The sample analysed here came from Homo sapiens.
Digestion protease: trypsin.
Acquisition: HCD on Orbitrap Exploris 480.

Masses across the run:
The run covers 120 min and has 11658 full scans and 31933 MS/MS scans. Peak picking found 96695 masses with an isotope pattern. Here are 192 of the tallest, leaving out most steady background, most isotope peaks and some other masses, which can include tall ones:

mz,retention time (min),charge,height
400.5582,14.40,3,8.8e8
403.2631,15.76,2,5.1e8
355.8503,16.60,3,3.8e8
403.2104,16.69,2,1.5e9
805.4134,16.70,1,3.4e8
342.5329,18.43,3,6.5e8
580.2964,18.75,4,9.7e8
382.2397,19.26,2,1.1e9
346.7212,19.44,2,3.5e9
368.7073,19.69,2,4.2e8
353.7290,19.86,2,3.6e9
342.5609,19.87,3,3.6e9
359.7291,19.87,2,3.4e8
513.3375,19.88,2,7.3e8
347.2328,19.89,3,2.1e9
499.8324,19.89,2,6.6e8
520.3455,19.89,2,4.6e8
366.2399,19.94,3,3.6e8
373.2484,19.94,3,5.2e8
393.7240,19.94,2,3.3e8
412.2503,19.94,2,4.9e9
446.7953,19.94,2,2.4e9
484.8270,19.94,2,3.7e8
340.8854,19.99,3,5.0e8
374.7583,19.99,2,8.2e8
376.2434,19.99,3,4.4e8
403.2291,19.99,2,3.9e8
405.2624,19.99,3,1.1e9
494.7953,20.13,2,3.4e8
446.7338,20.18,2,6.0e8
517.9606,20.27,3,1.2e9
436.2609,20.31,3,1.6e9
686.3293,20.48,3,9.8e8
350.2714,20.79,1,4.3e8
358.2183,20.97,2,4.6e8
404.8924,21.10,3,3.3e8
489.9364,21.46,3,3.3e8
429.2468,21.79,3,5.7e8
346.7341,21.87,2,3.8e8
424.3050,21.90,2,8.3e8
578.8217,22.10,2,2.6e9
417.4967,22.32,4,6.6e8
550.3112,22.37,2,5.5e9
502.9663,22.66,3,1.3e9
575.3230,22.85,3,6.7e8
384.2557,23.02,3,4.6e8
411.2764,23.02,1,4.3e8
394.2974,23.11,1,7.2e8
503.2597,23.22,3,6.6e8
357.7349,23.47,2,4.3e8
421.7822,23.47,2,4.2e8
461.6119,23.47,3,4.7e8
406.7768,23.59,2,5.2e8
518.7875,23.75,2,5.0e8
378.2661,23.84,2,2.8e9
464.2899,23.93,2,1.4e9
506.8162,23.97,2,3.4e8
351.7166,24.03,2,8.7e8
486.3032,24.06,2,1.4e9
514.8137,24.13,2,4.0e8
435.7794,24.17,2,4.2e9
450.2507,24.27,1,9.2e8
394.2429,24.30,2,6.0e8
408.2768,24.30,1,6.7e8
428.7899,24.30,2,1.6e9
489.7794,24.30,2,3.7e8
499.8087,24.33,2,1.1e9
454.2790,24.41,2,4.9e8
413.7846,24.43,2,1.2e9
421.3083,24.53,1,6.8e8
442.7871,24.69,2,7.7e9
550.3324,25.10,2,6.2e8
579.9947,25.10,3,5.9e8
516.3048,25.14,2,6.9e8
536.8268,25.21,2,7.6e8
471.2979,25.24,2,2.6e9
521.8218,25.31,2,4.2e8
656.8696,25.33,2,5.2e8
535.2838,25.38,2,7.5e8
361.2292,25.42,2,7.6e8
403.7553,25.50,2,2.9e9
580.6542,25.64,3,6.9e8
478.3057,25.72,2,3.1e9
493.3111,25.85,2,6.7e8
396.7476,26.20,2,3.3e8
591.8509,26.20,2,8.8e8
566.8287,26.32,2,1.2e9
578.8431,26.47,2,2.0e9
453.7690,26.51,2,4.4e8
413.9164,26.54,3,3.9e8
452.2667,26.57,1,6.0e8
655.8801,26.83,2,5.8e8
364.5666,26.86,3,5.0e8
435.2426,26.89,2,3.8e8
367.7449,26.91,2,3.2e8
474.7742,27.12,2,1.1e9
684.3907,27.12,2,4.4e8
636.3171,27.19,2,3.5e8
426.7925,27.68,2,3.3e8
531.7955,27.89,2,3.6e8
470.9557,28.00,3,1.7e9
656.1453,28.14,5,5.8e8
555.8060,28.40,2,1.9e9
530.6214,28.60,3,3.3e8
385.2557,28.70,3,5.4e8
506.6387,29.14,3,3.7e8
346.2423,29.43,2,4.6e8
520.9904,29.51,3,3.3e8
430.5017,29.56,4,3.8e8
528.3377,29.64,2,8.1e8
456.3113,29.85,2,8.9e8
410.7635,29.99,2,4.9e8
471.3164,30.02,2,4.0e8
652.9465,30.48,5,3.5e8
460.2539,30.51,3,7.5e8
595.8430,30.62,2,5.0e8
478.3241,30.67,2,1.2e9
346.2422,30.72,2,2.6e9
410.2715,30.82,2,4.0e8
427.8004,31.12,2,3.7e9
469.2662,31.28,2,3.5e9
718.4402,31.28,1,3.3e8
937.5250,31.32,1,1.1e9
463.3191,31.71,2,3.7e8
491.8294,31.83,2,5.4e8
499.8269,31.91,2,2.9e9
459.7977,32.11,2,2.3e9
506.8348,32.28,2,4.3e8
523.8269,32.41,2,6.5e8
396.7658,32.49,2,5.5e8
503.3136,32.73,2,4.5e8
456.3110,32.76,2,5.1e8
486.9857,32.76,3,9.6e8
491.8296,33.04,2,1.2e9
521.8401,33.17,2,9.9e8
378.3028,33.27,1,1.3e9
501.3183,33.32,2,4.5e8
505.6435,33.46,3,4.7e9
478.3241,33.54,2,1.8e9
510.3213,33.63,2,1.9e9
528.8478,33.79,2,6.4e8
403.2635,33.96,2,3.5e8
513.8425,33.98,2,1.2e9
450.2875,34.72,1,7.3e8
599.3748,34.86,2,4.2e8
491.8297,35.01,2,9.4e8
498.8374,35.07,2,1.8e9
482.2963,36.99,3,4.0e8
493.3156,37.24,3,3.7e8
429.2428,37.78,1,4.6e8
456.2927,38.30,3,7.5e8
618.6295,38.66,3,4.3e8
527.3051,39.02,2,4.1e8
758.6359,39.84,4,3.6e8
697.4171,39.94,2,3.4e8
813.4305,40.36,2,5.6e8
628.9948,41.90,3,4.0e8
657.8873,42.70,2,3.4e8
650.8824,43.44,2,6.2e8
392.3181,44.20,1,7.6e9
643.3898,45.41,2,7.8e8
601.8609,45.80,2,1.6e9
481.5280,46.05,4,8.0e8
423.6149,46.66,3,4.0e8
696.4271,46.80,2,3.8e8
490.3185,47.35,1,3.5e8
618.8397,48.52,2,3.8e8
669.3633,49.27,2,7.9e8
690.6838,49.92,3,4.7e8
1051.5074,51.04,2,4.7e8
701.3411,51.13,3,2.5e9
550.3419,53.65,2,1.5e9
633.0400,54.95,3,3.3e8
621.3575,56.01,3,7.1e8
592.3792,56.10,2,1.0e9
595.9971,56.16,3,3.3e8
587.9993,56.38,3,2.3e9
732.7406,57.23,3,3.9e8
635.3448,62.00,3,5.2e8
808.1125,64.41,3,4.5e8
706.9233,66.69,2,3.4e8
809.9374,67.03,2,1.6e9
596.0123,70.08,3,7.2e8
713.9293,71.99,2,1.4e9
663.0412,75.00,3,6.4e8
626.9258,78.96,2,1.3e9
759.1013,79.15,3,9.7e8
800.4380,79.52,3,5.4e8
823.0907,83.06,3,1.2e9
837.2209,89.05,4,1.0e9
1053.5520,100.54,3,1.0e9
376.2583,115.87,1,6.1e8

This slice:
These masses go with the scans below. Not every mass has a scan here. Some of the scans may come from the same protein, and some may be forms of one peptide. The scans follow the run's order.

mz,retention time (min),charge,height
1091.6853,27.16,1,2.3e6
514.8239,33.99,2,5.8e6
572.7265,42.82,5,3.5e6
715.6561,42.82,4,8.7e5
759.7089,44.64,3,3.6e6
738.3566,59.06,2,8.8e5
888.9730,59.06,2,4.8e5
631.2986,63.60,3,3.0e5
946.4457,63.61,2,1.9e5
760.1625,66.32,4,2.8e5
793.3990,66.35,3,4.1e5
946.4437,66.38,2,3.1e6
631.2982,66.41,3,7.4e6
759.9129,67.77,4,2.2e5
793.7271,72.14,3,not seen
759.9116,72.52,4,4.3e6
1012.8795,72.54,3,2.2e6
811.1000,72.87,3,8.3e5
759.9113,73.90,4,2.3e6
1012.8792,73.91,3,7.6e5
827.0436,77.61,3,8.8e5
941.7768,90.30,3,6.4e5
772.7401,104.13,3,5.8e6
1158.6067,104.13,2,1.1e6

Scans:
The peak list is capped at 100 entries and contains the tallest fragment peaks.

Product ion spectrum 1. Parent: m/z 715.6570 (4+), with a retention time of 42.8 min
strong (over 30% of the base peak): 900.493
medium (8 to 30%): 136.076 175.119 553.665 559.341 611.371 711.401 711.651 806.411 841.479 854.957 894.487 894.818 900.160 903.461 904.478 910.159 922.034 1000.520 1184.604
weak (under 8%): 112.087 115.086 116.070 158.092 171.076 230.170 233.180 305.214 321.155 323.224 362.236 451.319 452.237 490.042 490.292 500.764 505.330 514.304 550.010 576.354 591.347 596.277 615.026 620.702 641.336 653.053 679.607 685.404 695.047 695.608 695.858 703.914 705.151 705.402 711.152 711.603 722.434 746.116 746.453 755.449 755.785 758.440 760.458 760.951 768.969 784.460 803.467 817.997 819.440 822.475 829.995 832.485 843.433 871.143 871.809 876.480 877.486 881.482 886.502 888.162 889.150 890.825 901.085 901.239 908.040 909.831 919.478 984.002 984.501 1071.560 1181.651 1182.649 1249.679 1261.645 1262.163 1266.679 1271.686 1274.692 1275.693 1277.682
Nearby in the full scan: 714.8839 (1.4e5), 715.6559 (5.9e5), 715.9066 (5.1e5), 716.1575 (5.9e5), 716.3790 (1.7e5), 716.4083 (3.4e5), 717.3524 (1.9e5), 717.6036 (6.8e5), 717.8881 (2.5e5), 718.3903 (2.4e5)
Putative IDs:
1) [TMTpro]-K[TMTpro]REEAPSLRP[Oxidation]APPPISGGGYR (prob. 90%)
Protein: Fibrinogen beta chain (FGB, P02675)
Identified fragments: 112.087 -> immonium R-NH3, 136.076 -> immonium Y, 158.092 -> y1-NH3+, 175.119 -> y1+, 305.214 -> whole tag, 321.155 -> y2-NH3+, 452.237 -> y9++, 500.764 -> y10++, 559.341 -> b9+++, 576.354 -> b4++, 596.277 -> y6+, 620.702 -> b11+++, 653.053 -> b12+++, 685.404 -> b13+++, 703.914 -> b7++, 711.152 -> p-H2O++++, 711.401 -> p-NH3++++, 711.651 -> p-NH3++++ 13C, 755.449 -> b15+++, 755.785 -> b15+++ 13C, 760.458 -> b8++, 784.460 -> b16+++, 803.467 -> b17+++, 806.411 -> y8+, 819.440 -> y16++, 822.475 -> b18+++, 829.995 -> b9-NH3++, 841.479 -> b19+++, 854.957 -> y17++, 903.461 -> y9+, 919.478 -> y18++, 922.034 -> b11-NH3++, 984.002 -> y19++, 984.501 -> y19++ 13C, 1000.520 -> y10+, 1071.560 -> y11+, 1184.604 -> y12+

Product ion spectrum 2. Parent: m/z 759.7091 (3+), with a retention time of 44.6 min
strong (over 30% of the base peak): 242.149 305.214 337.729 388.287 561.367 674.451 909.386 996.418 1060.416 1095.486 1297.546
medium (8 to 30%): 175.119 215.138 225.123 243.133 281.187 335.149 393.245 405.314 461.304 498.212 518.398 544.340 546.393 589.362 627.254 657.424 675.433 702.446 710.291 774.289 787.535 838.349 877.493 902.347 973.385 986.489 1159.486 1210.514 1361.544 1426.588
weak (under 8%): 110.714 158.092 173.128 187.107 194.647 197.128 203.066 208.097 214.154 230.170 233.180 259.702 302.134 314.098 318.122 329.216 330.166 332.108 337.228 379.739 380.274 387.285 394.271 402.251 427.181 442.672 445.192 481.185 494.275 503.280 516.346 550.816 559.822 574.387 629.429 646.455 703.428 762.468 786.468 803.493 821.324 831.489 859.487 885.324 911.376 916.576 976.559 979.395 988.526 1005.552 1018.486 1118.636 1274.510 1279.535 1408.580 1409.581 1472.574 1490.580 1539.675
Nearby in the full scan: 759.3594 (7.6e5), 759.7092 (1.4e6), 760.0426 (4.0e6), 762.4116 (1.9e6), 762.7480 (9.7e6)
Putative IDs:
1) IQK[TMTpro]LESDVSAQM[Oxidation]EYC[Carbamidomethyl]R (prob. 99%)
Protein: Fibrinogen beta chain (FGB, P02675)
Identified fragments: 158.092 -> y1-NH3+, 175.119 -> y1+, 214.154 -> a2+, 225.123 -> b2-NH3+, 242.149 -> b2+, 302.134 -> int. SDV, 305.214 -> whole tag, 314.098 -> int. ESD-H2O, 318.122 -> y2-NH3+, 329.216 -> b3-NH3++, 330.166 -> int. LES, 332.108 -> int. ESD, 335.149 -> y2+, 337.729 -> b3++, 394.271 -> b4++, 442.672 -> y6-H2O++, 445.192 -> int. LESD, 481.185 -> y3-NH3+, 498.212 -> y3+, 550.816 -> b7-H2O++, 559.822 -> b7++, 627.254 -> y4+, 646.455 -> a3+, 657.424 -> b3-NH3+, 674.451 -> b3+, 675.433 -> int. K[TMTpro]LE, 710.291 -> y5-CH4SO+, 762.468 -> int. K[TMTpro]LES, 774.289 -> y5+, 787.535 -> b4+, 803.493 -> int. QK[TMTpro]LE, 838.349 -> y6-CH4SO+, 885.324 -> y6-NH3+, 902.347 -> y6+, 909.386 -> y7-CH4SO+, 916.576 -> b5+, 973.385 -> y7+, 986.489 -> y14-CH4SO++, 996.418 -> y8-CH4SO+, 1018.486 -> y14++, 1060.416 -> y8+, 1095.486 -> y9-CH4SO+, 1118.636 -> b7+, 1159.486 -> y9+, 1210.514 -> y10-CH4SO+, 1274.510 -> y10+, 1297.546 -> y11-CH4SO+, 1361.544 -> y11+, 1426.588 -> y12-CH4SO+, 1472.574 -> y12-H2O+, 1490.580 -> y12+, 1539.675 -> y13-CH4SO+

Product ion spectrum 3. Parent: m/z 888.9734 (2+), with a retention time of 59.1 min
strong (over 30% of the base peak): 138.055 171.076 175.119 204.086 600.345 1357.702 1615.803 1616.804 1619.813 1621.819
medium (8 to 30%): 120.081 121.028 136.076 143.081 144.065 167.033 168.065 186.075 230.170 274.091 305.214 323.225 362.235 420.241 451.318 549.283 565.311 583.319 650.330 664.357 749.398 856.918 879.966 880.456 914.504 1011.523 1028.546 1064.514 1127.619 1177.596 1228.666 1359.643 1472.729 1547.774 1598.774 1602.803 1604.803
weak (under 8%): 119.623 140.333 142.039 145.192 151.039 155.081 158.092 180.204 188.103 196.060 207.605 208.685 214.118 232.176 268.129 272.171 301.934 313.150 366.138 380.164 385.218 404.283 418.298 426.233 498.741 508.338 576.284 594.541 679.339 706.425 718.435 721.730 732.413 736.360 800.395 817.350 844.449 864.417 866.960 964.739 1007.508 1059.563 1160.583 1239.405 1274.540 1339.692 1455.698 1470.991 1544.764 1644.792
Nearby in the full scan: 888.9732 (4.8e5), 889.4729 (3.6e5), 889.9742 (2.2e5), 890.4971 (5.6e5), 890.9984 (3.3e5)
Putative IDs:
1) [TMTpro]-DETVNSNIPTNLR (prob. 99%)
Protein: Fibrinogen beta chain (FGB, P02675)
Identified fragments: 158.092 -> y1-NH3+, 175.119 -> y1+, 305.214 -> whole tag, 313.150 -> int. PTN, 385.218 -> y3-NH3+, 420.241 -> b1+, 426.233 -> int. NIPT, 549.283 -> b2+, 583.319 -> y5-NH3+, 600.345 -> y5+, 650.330 -> b3+, 749.398 -> b4+, 879.966 -> p-H2O++, 880.456 -> p-NH3++, 914.504 -> y8+, 1011.523 -> y9-NH3+, 1028.546 -> y9+, 1064.514 -> b7+, 1127.619 -> y10+, 1160.583 -> b8-NH3+, 1177.596 -> b8+, 1228.666 -> y11+, 1339.692 -> y12-H2O+, 1357.702 -> y12+

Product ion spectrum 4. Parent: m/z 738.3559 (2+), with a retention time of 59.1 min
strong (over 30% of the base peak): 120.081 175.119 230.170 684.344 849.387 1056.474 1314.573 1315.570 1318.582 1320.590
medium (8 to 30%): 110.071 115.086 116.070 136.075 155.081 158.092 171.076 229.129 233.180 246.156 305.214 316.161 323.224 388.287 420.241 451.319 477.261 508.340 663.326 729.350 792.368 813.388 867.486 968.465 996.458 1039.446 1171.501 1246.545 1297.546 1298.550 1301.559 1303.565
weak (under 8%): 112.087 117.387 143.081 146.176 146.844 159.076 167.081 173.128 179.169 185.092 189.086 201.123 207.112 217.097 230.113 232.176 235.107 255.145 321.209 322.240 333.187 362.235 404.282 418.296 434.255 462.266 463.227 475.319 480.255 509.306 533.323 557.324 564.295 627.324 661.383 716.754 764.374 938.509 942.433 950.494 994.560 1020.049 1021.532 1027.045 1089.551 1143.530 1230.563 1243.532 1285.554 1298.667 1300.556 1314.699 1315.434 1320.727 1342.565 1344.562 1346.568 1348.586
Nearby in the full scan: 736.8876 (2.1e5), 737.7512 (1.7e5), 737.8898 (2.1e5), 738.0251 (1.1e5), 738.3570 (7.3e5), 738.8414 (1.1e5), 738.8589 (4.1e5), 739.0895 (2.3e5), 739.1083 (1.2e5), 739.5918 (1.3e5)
Putative IDs:
1) [TMTpro]-DNEEGFFSAR (prob. 99%)
Protein: Fibrinogen beta chain (FGB, P02675)
Identified fragments: 112.087 -> immonium R-NH3, 120.081 -> immonium F, 158.092 -> y1-NH3+, 175.119 -> y1+, 229.129 -> y2-NH3+, 246.156 -> y2+, 305.214 -> whole tag, 316.161 -> y3-NH3+, 333.187 -> y3+, 420.241 -> b1+, 463.227 -> y4-NH3+, 480.255 -> y4+, 627.324 -> y5+, 663.326 -> b3+, 684.344 -> y6+, 729.350 -> p-H2O++, 764.374 -> a4+, 792.368 -> b4+, 813.388 -> y7+, 849.387 -> b5+, 942.433 -> y8+, 968.465 -> a6+, 996.458 -> b6+, 1039.446 -> y9-NH3+, 1056.474 -> y9+, 1143.530 -> b7+, 1230.563 -> b8+

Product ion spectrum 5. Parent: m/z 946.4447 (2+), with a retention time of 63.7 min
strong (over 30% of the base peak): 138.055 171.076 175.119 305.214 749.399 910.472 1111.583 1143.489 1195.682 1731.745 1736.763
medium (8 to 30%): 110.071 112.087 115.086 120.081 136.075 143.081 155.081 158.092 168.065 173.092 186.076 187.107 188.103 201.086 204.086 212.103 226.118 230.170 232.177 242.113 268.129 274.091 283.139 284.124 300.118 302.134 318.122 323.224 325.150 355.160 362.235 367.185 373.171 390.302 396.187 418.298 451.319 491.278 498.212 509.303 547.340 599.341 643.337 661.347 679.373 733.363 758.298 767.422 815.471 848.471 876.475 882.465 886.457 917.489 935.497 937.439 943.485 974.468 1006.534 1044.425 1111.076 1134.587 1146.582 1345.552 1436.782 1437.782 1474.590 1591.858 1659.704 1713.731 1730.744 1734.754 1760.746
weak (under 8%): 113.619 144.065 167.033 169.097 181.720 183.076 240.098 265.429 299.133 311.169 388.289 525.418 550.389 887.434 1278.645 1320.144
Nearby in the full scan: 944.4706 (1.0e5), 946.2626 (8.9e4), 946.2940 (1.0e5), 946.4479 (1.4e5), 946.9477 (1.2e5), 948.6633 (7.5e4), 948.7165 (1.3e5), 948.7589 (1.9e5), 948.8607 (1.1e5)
Putative IDs:
1) [TMTpro]-LESDVSAQMEYC[Carbamidomethyl]R (prob. 99%)
Protein: Fibrinogen beta chain (FGB, P02675)
Identified fragments: 112.087 -> immonium R-NH3, 136.075 -> immonium Y, 158.092 -> y1-NH3+, 175.119 -> y1+, 284.124 -> int. SDV-H2O, 302.134 -> int. SDV, 305.214 -> whole tag, 318.122 -> y2-NH3+, 373.171 -> int. DVSA, 390.302 -> a1+, 418.298 -> b1+, 498.212 -> y3+, 547.340 -> b2+, 749.399 -> b4+, 758.298 -> y5+, 848.471 -> b5+, 917.489 -> b6-H2O+, 935.497 -> b6+, 937.439 -> p-H2O++, 1006.534 -> b7+, 1044.425 -> y8+, 1134.587 -> b8+, 1143.489 -> y9+, 1345.552 -> y11+, 1474.590 -> y12+

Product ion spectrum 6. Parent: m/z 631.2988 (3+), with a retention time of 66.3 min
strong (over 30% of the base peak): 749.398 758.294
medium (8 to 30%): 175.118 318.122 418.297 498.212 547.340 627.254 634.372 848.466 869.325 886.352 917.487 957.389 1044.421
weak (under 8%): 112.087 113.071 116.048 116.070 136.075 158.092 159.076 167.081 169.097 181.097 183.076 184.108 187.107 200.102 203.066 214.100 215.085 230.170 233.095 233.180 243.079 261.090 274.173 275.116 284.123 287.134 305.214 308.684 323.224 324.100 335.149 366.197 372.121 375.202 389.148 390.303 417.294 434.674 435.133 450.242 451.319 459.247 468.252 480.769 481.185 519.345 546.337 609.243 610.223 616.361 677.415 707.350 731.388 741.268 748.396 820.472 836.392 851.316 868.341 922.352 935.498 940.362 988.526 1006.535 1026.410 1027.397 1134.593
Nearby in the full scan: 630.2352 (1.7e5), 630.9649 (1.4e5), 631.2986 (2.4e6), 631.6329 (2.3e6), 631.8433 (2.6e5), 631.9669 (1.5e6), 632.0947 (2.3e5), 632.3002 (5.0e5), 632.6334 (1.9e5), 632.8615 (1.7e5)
The same neutral mass as scan 5, in a different charge state, but 3 min later. Shared peaks include scan 5's b5+, b6+, b7+, b8+, y1+, y3+, y5+ and y8+.
Putative IDs:
1) [TMTpro]-LESDVSAQMEYC[Carbamidomethyl]R (prob. 99%)
Protein: Fibrinogen beta chain (FGB, P02675)
Identified fragments: 112.087 -> immonium R-NH3, 136.075 -> immonium Y, 158.092 -> y1-NH3+, 159.076 -> int. SA, 169.097 -> int. VS-H2O, 175.118 -> y1+, 187.107 -> int. VS, 200.102 -> int. AQ, 203.066 -> int. SD, 233.095 -> int. ME-CO, 243.079 -> int. ME-H2O, 261.090 -> int. ME, 287.134 -> int. SAQ, 305.214 -> whole tag, 318.122 -> y2-NH3+, 324.100 -> int. YC[Carbamidomethyl], 335.149 -> y2+, 389.148 -> int. QME, 390.303 -> a1+, 418.297 -> b1+, 434.674 -> y6-H2O++, 481.185 -> y3-NH3+, 498.212 -> y3+, 519.345 -> a2+, 547.340 -> b2+, 609.243 -> y4-H2O+, 610.223 -> y4-NH3+, 616.361 -> b3-H2O+, 627.254 -> y4+, 634.372 -> b3+, 731.388 -> b4-H2O+, 741.268 -> y5-NH3+, 749.398 -> b4+, 758.294 -> y5+, 820.472 -> a5+, 848.466 -> b5+, 868.341 -> y6-H2O+, 869.325 -> y6-NH3+, 886.352 -> y6+, 917.487 -> b6-H2O+, 935.498 -> b6+, 940.362 -> y7-NH3+, 957.389 -> y7+, 988.526 -> b7-H2O+, 1006.535 -> b7+, 1026.410 -> y8-H2O+, 1027.397 -> y8-NH3+, 1044.421 -> y8+, 1134.593 -> b8+

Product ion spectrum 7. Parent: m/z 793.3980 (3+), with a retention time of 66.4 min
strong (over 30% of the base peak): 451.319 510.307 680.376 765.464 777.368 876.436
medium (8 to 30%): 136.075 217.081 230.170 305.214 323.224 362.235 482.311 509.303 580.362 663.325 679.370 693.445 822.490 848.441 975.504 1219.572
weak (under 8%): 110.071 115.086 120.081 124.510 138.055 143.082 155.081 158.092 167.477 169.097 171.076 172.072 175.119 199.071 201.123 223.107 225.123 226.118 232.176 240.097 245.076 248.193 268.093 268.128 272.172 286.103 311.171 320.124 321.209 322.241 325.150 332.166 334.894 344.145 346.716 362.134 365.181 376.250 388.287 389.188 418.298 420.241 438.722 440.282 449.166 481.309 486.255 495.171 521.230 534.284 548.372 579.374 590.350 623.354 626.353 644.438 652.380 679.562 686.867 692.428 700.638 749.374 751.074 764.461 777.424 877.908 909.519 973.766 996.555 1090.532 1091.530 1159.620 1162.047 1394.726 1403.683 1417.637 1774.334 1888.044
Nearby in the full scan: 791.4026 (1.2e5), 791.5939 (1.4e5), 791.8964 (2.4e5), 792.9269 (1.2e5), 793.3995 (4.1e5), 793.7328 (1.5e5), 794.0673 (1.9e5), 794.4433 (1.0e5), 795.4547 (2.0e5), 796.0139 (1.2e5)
Putative IDs:
1) [TMTpro]-DNENVVN[Deamidated]EYSSELEK[TMTpro] (prob. 99%)
Protein: Fibrinogen beta chain (FGB, P02675)
Identified fragments: 136.075 -> immonium Y, 305.214 -> whole tag, 344.145 -> int. VN[Deamidated]E, 420.241 -> b1+, 451.319 -> y1+, 495.171 -> int. N[Deamidated]EYS, 534.284 -> b2+, 580.362 -> y2+, 663.325 -> b3+, 693.445 -> y3+, 749.374 -> a4+, 777.368 -> b4+, 822.490 -> y4+, 848.441 -> a5+, 876.436 -> b5+, 909.519 -> y5+, 975.504 -> b6+, 996.555 -> y6+, 1090.532 -> b7+, 1091.530 -> b7+ 13C, 1159.620 -> y7+, 1219.572 -> b8+, 1403.683 -> y9+

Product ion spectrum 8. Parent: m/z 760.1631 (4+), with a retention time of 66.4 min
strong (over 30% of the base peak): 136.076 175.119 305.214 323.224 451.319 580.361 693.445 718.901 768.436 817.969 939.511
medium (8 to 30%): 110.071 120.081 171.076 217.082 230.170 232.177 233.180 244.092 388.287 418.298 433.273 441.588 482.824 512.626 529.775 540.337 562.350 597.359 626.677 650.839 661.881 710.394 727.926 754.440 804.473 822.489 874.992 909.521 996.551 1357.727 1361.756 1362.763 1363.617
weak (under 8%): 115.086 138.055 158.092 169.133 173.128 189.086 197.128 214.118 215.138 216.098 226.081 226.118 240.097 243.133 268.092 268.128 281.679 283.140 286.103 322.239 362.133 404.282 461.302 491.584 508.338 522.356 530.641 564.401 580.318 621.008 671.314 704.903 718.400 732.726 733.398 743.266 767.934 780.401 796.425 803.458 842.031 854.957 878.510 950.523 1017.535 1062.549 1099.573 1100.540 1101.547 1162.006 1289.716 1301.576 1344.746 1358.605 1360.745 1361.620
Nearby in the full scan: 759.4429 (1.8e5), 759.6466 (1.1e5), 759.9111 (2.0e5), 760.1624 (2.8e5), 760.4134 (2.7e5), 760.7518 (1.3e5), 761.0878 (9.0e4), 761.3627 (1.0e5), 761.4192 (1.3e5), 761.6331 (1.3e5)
Putative IDs:
1) [TMTpro]-QVK[TMTpro]DNENVVNEYSSELEK[TMTpro] selected as M+1 (prob. 99%)
Protein: Fibrinogen beta chain (FGB, P02675)
Identified fragments: 136.076 -> immonium Y, 189.086 -> int. SE-CO, 214.118 -> int. NV, 215.138 -> int. EL-CO, 216.098 -> int. NE-CO, 217.082 -> int. SE, 226.081 -> int. NE-H2O, 243.133 -> int. EL, 244.092 -> int. NE, 281.679 -> y2-H2O++, 305.214 -> whole tag, 433.273 -> b1+, 451.319 -> y1+, 482.824 -> b3++, 540.337 -> b4++, 562.350 -> y2-H2O+, 580.361 -> y2+, 597.359 -> b5++, 661.881 -> b6++, 693.445 -> y3+, 710.394 -> b7-NH3++, 718.901 -> b7++, 768.436 -> b8++, 804.473 -> y4-H2O+, 817.969 -> b9++, 822.489 -> y4+, 874.992 -> b10++, 909.521 -> y5+, 939.511 -> b11++, 996.551 -> y6+

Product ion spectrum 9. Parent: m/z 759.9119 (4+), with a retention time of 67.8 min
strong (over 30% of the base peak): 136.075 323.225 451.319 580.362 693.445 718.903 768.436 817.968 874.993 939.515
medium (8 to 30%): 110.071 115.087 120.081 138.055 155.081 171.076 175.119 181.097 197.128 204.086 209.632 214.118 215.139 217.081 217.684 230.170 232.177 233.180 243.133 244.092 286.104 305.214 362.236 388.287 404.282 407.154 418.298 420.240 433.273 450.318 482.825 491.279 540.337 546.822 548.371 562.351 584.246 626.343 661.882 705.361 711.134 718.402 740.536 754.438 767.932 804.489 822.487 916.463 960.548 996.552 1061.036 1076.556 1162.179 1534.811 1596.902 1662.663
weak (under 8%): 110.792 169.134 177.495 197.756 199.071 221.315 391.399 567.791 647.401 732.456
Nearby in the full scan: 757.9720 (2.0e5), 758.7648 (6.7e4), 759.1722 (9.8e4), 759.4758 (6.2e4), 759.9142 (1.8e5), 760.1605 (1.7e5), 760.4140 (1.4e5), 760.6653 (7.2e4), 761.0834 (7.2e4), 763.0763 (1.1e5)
Relative to scan 7, this peptide measures about 658.45 Da heavier. The peaks in common include that scan's y1+, y2+, y3+, y4+ and y6+.
Putative IDs:
1) [TMTpro]-QVK[TMTpro]DNENVVNEYSSELEK[TMTpro] (prob. 99%)
Protein: Fibrinogen beta chain (FGB, P02675)
Identified fragments: 136.075 -> immonium Y, 199.071 -> int. SE-H2O, 214.118 -> int. NV, 215.139 -> int. EL-CO, 217.081 -> int. SE, 243.133 -> int. EL, 244.092 -> int. NE, 305.214 -> whole tag, 407.154 -> int. NEY, 433.273 -> b1+, 451.319 -> y1+, 482.825 -> b3++, 540.337 -> b4++, 562.351 -> y2-H2O+, 580.362 -> y2+, 647.401 -> int. VK[TMTpro]D, 661.882 -> b6++, 693.445 -> y3+, 718.903 -> b7++, 768.436 -> b8++, 817.968 -> b9++, 822.487 -> y4+, 874.993 -> b10++, 939.515 -> b11++, 996.552 -> y6+

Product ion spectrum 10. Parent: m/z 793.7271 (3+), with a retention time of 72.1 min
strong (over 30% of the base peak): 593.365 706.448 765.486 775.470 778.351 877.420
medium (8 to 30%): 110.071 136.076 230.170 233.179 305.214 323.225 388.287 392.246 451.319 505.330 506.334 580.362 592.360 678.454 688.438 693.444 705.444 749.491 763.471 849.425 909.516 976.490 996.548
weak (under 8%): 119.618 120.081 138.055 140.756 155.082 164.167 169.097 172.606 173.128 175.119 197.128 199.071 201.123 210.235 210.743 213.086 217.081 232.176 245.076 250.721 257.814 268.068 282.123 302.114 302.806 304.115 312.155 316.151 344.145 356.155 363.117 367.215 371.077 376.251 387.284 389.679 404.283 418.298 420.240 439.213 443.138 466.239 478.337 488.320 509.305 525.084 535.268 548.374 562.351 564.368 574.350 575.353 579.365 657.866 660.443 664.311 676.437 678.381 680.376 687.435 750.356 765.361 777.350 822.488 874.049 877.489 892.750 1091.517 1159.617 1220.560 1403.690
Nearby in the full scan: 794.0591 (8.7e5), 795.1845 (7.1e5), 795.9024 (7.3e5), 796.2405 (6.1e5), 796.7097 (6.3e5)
Against scan 7, the neutral mass is about 0.99 Da heavier. Shared peaks include scan 7's y1+, y2+, y3+, y4+, y5+, y6+, y7+ and y9+. Moved by the same mass: scan 7's b2+ to 535.268, b3+ to 664.311, b4+ to 778.351, b5+ to 877.420, b6+ to 976.490.
Putative IDs:
1) [TMTpro]-DN[Deamidated]ENVVN[Deamidated]EYSSELEK[TMTpro] (prob. 99%)
Protein: Fibrinogen beta chain (FGB, P02675)
Identified fragments: 136.076 -> immonium Y, 304.115 -> int. SSE, 305.214 -> whole tag, 344.145 -> int. VN[Deamidated]E, 392.246 -> a1+, 420.240 -> b1+, 451.319 -> y1+, 535.268 -> b2+, 562.351 -> y2-H2O+, 580.362 -> y2+, 664.311 -> b3+, 693.444 -> y3+, 750.356 -> a4+, 778.351 -> b4+, 822.488 -> y4+, 849.425 -> y12-H2O++, 877.420 -> b5+, 909.516 -> y5+, 976.490 -> b6+, 996.548 -> y6+, 1091.517 -> b7+, 1159.617 -> y7+, 1220.560 -> b8+, 1403.690 -> y9+

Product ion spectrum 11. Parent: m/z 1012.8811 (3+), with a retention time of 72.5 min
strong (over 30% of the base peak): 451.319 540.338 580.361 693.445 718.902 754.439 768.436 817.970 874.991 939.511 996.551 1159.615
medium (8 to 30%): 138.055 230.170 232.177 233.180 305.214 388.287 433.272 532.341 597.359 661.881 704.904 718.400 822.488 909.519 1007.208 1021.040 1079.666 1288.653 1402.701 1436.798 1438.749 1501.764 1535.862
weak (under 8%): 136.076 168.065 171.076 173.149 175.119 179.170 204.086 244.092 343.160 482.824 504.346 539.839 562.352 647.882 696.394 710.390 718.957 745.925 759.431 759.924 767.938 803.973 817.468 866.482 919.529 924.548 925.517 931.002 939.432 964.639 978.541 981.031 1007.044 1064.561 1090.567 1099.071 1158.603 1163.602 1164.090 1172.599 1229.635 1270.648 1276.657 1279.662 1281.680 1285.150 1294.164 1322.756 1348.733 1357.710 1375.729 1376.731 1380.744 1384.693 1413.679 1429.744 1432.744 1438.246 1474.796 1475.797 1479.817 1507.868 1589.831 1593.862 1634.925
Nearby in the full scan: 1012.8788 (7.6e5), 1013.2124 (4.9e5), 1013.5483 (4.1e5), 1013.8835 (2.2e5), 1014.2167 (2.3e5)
Same neutral mass as scan 9, in a different charge state, but 5 min later. Shared peaks include that scan's b9++, b10++, b11++, y1+, y2+, y3+, y4+ and y6+.
Putative IDs:
1) [TMTpro]-QVK[TMTpro]DNENVVNEYSSELEK[TMTpro] (prob. 99%)
Protein: Fibrinogen beta chain (FGB, P02675)
Identified fragments: 136.076 -> immonium Y, 244.092 -> int. NE, 305.214 -> whole tag, 343.160 -> int. ENV, 433.272 -> b1+, 451.319 -> y1+, 482.824 -> b3++, 504.346 -> a2+, 532.341 -> b2+, 540.338 -> b4++, 562.352 -> y2-H2O+, 580.361 -> y2+, 597.359 -> b5++, 661.881 -> b6++, 693.445 -> y3+, 710.390 -> b7-NH3++, 718.902 -> b7++, 759.431 -> b8-H2O++, 759.924 -> b8-NH3++, 768.436 -> b8++, 817.970 -> b9++, 822.488 -> y4+, 866.482 -> b10-NH3++, 874.991 -> b10++, 909.519 -> y5+, 931.002 -> b11-NH3++, 939.511 -> b11++, 964.639 -> b3+, 978.541 -> y6-H2O+, 996.551 -> y6+, 1007.208 -> p-NH3+++, 1021.040 -> b12++, 1064.561 -> b13++, 1079.666 -> b4+, 1099.071 -> b14-H2O++, 1159.615 -> y7+, 1164.090 -> b15-NH3++, 1172.599 -> b15++, 1270.648 -> y8-H2O+, 1285.150 -> b17-NH3++, 1288.653 -> y8+, 1294.164 -> y17-NH3++, 1322.756 -> b6+, 1384.693 -> y9-H2O+, 1402.701 -> y9+, 1436.798 -> b7+, 1501.764 -> y10+, 1507.868 -> a8+, 1535.862 -> b8+, 1634.925 -> b9+

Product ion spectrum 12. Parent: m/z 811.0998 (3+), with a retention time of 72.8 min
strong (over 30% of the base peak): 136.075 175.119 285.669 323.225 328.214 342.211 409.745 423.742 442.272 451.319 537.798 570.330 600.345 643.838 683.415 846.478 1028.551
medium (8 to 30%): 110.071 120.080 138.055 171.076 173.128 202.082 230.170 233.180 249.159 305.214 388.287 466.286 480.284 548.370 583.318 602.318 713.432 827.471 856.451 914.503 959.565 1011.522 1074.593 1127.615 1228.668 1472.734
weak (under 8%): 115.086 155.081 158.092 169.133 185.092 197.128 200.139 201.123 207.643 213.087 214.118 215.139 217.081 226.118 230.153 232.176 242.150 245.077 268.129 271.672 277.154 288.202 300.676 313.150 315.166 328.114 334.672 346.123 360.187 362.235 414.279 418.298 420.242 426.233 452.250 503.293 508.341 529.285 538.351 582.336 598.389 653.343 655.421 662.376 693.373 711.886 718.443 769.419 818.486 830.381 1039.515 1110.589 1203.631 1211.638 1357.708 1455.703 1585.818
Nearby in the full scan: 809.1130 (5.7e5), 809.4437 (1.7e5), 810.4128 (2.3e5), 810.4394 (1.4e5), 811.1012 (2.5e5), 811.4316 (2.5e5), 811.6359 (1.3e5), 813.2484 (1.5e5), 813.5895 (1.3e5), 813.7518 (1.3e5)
Against scan 3, this peptide measures about 654.35 Da heavier. The peaks in common include that scan's y1+, y5+, y8+, y9+, y10+, y11+ and y12+. Shifted by that mass: that scan's b1+ to 1074.593 (b6+ here), b2+ to 1203.631 (b7+ here).
Putative IDs:
1) [TMTpro]-HQLYIDETVNSNIPTNLR (prob. 99%)
Protein: Fibrinogen beta chain (FGB, P02675)
Identified fragments: 110.071 -> immonium H, 136.075 -> immonium Y, 158.092 -> y1-NH3+, 173.128 -> int. TV-CO, 175.119 -> y1+, 201.123 -> int. TV, 202.082 -> int. NS, 214.118 -> int. VN, 217.081 -> int. DE-CO, 242.150 -> int. QL, 245.077 -> int. DE, 277.154 -> b2-NH3++, 285.669 -> b2++, 288.202 -> y2+, 300.676 -> y5++, 305.214 -> whole tag, 313.150 -> int. PTN, 315.166 -> int. TVN, 328.114 -> int. DET-H2O, 342.211 -> b3++, 346.123 -> int. DET, 414.279 -> a1+, 423.742 -> b4++, 426.233 -> int. NIPT, 442.272 -> b1+, 480.284 -> b5++, 503.293 -> y4+, 529.285 -> b6-NH3++, 537.798 -> b6++, 570.330 -> b2+, 582.336 -> y5-H2O+, 583.318 -> y5-NH3+, 600.345 -> y5+, 602.318 -> b7++, 643.838 -> b8-H2O++, 655.421 -> a3+, 683.415 -> b3+, 693.373 -> b9-H2O++, 713.432 -> y6+, 818.486 -> a4+, 827.471 -> y7+, 846.478 -> b4+, 914.503 -> y8+, 959.565 -> b5+, 1011.522 -> y9-NH3+, 1028.551 -> y9+, 1074.593 -> b6+, 1110.589 -> y10-NH3+, 1127.615 -> y10+, 1203.631 -> b7+, 1211.638 -> y11-NH3+, 1228.668 -> y11+, 1357.708 -> y12+, 1455.703 -> y13-NH3+, 1472.734 -> y13+, 1585.818 -> y14+

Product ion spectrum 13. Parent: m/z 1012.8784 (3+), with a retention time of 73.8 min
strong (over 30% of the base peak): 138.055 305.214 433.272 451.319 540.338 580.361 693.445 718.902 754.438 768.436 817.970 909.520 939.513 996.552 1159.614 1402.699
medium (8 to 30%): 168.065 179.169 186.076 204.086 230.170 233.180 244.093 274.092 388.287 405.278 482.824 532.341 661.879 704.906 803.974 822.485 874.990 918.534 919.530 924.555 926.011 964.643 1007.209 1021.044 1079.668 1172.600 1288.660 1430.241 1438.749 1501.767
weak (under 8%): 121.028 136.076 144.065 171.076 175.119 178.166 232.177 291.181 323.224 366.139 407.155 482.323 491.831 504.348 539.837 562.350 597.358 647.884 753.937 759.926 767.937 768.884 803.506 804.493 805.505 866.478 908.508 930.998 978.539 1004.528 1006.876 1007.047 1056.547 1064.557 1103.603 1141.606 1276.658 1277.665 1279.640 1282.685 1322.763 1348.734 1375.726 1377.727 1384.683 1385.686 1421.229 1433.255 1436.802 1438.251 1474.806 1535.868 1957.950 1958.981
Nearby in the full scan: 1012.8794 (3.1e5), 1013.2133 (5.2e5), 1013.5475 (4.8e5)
The same neutral mass as scan 9, at another charge, but 6 min later. Recurring here: scan 9's b9++, b10++, b11++, y1+, y2+, y3+, y4+ and y6+.
Putative IDs:
1) [TMTpro]-QVK[TMTpro]DNENVVNEYSSELEK[TMTpro] (prob. 99%)
Protein: Fibrinogen beta chain (FGB, P02675)
Identified fragments: 136.076 -> immonium Y, 244.093 -> int. NE, 305.214 -> whole tag, 405.278 -> a1+, 407.155 -> int. NEY, 433.272 -> b1+, 451.319 -> y1+, 482.824 -> b3++, 504.348 -> a2+, 532.341 -> b2+, 540.338 -> b4++, 562.350 -> y2-H2O+, 580.361 -> y2+, 597.358 -> b5++, 661.879 -> b6++, 693.445 -> y3+, 718.902 -> b7++, 759.926 -> b8-NH3++, 768.436 -> b8++, 817.970 -> b9++, 822.485 -> y4+, 866.478 -> b10-NH3++, 874.990 -> b10++, 909.520 -> y5+, 930.998 -> b11-NH3++, 939.513 -> b11++, 964.643 -> b3+, 978.539 -> y6-H2O+, 996.552 -> y6+, 1006.876 -> p-H2O+++, 1007.209 -> p-NH3+++, 1021.044 -> b12++, 1064.557 -> b13++, 1079.668 -> b4+, 1141.606 -> y7-H2O+, 1159.614 -> y7+, 1172.600 -> b15++, 1288.660 -> y8+, 1322.763 -> b6+, 1384.683 -> y9-H2O+, 1385.686 -> y9-H2O+ 13C, 1402.699 -> y9+, 1436.802 -> b7+, 1501.767 -> y10+, 1535.868 -> b8+, 1957.950 -> y14+

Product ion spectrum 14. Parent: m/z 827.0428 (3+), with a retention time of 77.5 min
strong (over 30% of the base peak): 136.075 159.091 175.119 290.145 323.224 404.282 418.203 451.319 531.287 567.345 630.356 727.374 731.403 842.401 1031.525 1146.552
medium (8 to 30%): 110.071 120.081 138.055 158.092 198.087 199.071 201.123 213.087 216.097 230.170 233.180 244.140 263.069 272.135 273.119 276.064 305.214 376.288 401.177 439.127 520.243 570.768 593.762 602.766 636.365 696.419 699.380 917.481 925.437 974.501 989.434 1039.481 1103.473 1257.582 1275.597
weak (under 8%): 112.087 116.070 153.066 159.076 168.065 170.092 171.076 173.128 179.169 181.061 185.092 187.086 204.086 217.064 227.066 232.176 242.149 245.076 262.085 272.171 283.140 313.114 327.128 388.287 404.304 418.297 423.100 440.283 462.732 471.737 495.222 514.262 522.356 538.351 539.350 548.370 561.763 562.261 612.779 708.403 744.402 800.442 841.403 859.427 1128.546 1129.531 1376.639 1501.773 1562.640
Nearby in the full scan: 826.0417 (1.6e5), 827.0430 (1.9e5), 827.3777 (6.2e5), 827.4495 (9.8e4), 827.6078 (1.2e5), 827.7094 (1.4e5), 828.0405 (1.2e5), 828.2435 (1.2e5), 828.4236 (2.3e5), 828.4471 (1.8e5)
Putative IDs:
1) [TMTpro]-VYC[Carbamidomethyl]DM[Oxidation]NTEN[Deamidated]GGWTVIQN[Deamidated]R (prob. 99%)
Protein: Fibrinogen beta chain (FGB, P02675)
Identified fragments: 112.087 -> immonium R-NH3, 136.075 -> immonium Y, 158.092 -> y1-NH3+, 159.091 -> immonium W, 173.128 -> int. TV-CO, 175.119 -> y1+, 198.087 -> int. NT-H2O, 201.123 -> int. TV, 216.097 -> int. NT, 227.066 -> int. EN[Deamidated]-H2O, 242.149 -> int. IQ, 245.076 -> int. EN[Deamidated], 262.085 -> int. M[Oxidation]N, 263.069 -> int. DM[Oxidation], 272.135 -> y2-H2O+, 273.119 -> y2-NH3+, 276.064 -> int. C[Carbamidomethyl]D, 290.145 -> y2+, 305.214 -> whole tag, 376.288 -> a1+, 401.177 -> y3-NH3+, 404.282 -> b1+, 418.203 -> y3+, 423.100 -> int. C[Carbamidomethyl]DM[Oxidation], 439.127 -> int. YC[Carbamidomethyl]D, 514.262 -> y4-NH3+, 531.287 -> y4+, 539.350 -> a2+, 567.345 -> b2+, 630.356 -> y5+, 699.380 -> a3+, 727.374 -> b3+, 731.403 -> y6+, 842.401 -> b4+, 917.481 -> y7+, 925.437 -> b5-CH4SO+, 974.501 -> y8+, 989.434 -> b5+, 1031.525 -> y9+, 1039.481 -> b6-CH4SO+, 1103.473 -> b6+, 1128.546 -> y10-H2O+, 1129.531 -> y10-NH3+, 1146.552 -> y10+, 1257.582 -> y11-H2O+, 1275.597 -> y11+, 1376.639 -> y12+, 1562.640 -> b11+

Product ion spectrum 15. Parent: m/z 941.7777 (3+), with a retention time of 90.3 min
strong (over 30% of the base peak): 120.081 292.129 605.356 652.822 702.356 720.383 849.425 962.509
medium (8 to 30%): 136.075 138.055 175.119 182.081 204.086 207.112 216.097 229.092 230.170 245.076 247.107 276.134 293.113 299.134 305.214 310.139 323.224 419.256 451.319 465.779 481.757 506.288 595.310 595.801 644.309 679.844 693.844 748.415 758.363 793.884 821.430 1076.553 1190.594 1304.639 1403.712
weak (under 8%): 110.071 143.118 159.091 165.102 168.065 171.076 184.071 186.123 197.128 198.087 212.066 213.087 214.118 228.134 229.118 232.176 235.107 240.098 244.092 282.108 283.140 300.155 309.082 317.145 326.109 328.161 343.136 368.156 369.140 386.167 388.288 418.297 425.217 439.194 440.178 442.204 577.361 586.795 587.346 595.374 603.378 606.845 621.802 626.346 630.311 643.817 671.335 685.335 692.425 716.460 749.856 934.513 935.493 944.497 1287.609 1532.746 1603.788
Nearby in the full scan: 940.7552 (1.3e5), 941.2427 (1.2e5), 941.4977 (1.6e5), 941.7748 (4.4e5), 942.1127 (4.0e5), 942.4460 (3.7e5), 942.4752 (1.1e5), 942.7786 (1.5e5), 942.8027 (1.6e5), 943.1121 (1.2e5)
Putative IDs:
1) [TMTpro]-NSVDELNNNVEAVSQTSSSSFQY (prob. 99%)
Protein: Fibrinogen beta chain (FGB, P02675)
Identified fragments: 120.081 -> immonium F, 136.075 -> immonium Y, 182.081 -> y1+, 186.123 -> int. NV-CO, 198.087 -> int. SQ-H2O, 207.112 -> int. SF-CO, 214.118 -> int. NV, 216.097 -> int. SQ, 228.134 -> int. LN, 229.092 -> int. NN, 229.118 -> int. VE, 235.107 -> int. SF, 245.076 -> int. DE, 276.134 -> int. FQ, 292.129 -> y2-H2O+, 293.113 -> y2-NH3+, 299.134 -> int. SQT-H2O, 300.155 -> int. VEA, 305.214 -> whole tag, 310.139 -> y2+, 317.145 -> int. SQT, 328.161 -> int. NNV, 343.136 -> int. NNN, 419.256 -> b1+, 439.194 -> y3-H2O+, 440.178 -> y3-NH3+, 442.204 -> int. NNNV, 506.288 -> b2+, 577.361 -> a3+, 587.346 -> b3-H2O+, 605.356 -> b3+, 720.383 -> b4+, 821.430 -> a5+, 849.425 -> b5+, 934.513 -> a6+, 944.497 -> b6-H2O+, 962.509 -> b6+, 1076.553 -> b7+, 1190.594 -> b8+, 1287.609 -> b9-NH3+, 1304.639 -> b9+, 1403.712 -> b10+, 1532.746 -> b11+, 1603.788 -> b12+

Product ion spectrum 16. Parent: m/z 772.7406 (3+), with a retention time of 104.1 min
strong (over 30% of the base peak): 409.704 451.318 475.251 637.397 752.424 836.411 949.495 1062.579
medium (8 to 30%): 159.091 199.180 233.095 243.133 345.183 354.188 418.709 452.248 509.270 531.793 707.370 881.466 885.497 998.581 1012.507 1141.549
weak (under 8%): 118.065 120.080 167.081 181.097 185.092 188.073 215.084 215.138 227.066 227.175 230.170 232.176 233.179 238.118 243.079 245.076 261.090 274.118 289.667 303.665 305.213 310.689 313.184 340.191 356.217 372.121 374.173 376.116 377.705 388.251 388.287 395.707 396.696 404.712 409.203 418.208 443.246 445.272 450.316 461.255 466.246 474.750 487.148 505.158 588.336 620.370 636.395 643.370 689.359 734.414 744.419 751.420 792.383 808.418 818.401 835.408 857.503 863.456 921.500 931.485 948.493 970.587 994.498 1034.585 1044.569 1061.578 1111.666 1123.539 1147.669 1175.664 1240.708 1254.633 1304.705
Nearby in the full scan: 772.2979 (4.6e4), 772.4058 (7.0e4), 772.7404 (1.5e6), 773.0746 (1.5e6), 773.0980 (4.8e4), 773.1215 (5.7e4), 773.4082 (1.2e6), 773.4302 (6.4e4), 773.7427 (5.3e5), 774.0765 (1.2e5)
Putative IDs:
1) [TMTpro]-M[Oxidation]GPTELLIEMEDWK[TMTpro] (prob. 99%)
Protein: Fibrinogen beta chain (FGB, P02675)
Identified fragments: 159.091 -> immonium W, 199.180 -> int. LL-CO, 215.138 -> int. EL-CO, 227.066 -> int. ED-H2O, 227.175 -> int. LL, 233.095 -> int. EM-CO, 243.079 -> int. EM-H2O, 243.133 -> int. EL, 245.076 -> int. ED, 261.090 -> int. EM, 305.213 -> whole tag, 310.689 -> y2-NH3++, 356.217 -> int. ELL, 374.173 -> int. IEM, 376.116 -> int. MED, 445.272 -> b2-CH4SO+, 451.318 -> y1+, 452.248 -> b1+, 505.158 -> int. EMED, 509.270 -> b2+, 620.370 -> y2-NH3+, 637.397 -> y2+, 643.370 -> b4-CH4SO+, 689.359 -> b4-H2O+, 707.370 -> b4+, 734.414 -> y3-H2O+, 752.424 -> y3+, 808.418 -> a5+, 818.401 -> b5-H2O+, 836.411 -> b5+, 863.456 -> y4-H2O+, 881.466 -> y4+, 885.497 -> b6-CH4SO+, 921.500 -> a6+, 931.485 -> b6-H2O+, 949.495 -> b6+, 994.498 -> y5-H2O+, 998.581 -> b7-CH4SO+, 1012.507 -> y5+, 1034.585 -> a7+, 1044.569 -> b7-H2O+, 1062.579 -> b7+, 1111.666 -> b8-CH4SO+, 1123.539 -> y6-H2O+, 1141.549 -> y6+, 1147.669 -> a8+, 1175.664 -> b8+, 1240.708 -> b9-CH4SO+, 1254.633 -> y7+, 1304.705 -> b9+

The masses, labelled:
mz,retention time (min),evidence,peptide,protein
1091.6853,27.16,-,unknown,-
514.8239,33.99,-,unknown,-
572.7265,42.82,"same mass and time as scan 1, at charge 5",[TMTpro]-K[TMTpro]REEAPSLRP[Oxidation]APPPISGGGYR,FGB
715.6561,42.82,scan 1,[TMTpro]-K[TMTpro]REEAPSLRP[Oxidation]APPPISGGGYR,FGB
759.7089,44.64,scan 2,IQK[TMTpro]LESDVSAQM[Oxidation]EYC[Carbamidomethyl]R,FGB
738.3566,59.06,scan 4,[TMTpro]-DNEEGFFSAR,FGB
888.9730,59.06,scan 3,[TMTpro]-DETVNSNIPTNLR,FGB
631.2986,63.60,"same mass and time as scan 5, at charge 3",[TMTpro]-LESDVSAQMEYC[Carbamidomethyl]R,FGB
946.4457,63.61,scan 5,[TMTpro]-LESDVSAQMEYC[Carbamidomethyl]R,FGB
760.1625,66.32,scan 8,[TMTpro]-QVK[TMTpro]DNENVVNEYSSELEK[TMTpro] selected as M+1,FGB
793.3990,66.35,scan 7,[TMTpro]-DNENVVN[Deamidated]EYSSELEK[TMTpro],FGB
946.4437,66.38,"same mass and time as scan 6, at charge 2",[TMTpro]-LESDVSAQMEYC[Carbamidomethyl]R,FGB
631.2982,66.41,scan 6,[TMTpro]-LESDVSAQMEYC[Carbamidomethyl]R,FGB
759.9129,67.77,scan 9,[TMTpro]-QVK[TMTpro]DNENVVNEYSSELEK[TMTpro],FGB
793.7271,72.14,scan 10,[TMTpro]-DN[Deamidated]ENVVN[Deamidated]EYSSELEK[TMTpro],FGB
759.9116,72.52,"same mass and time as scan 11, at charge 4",[TMTpro]-QVK[TMTpro]DNENVVNEYSSELEK[TMTpro],FGB
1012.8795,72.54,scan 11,[TMTpro]-QVK[TMTpro]DNENVVNEYSSELEK[TMTpro],FGB
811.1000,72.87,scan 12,[TMTpro]-HQLYIDETVNSNIPTNLR,FGB
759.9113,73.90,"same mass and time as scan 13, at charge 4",[TMTpro]-QVK[TMTpro]DNENVVNEYSSELEK[TMTpro],FGB
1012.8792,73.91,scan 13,[TMTpro]-QVK[TMTpro]DNENVVNEYSSELEK[TMTpro],FGB
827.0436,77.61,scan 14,[TMTpro]-VYC[Carbamidomethyl]DM[Oxidation]NTEN[Deamidated]GGWTVIQN[Deamidated]R,FGB
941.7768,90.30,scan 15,[TMTpro]-NSVDELNNNVEAVSQTSSSSFQY,FGB
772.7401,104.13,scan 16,[TMTpro]-M[Oxidation]GPTELLIEMEDWK[TMTpro],FGB
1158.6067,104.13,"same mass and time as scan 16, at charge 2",[TMTpro]-M[Oxidation]GPTELLIEMEDWK[TMTpro],FGB

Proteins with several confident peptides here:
- Scans 1, 2, 3, 4, 5, 6, 7, 8, 9, 10, 11, 12, 13, 14, 15 and 16: 11 peptides of Fibrinogen beta chain (FGB, P02675). These scans cover residues 35-44, 52-72, 125-147, 161-196, 209-224, 268-285 and 335-348 of its 491 residues.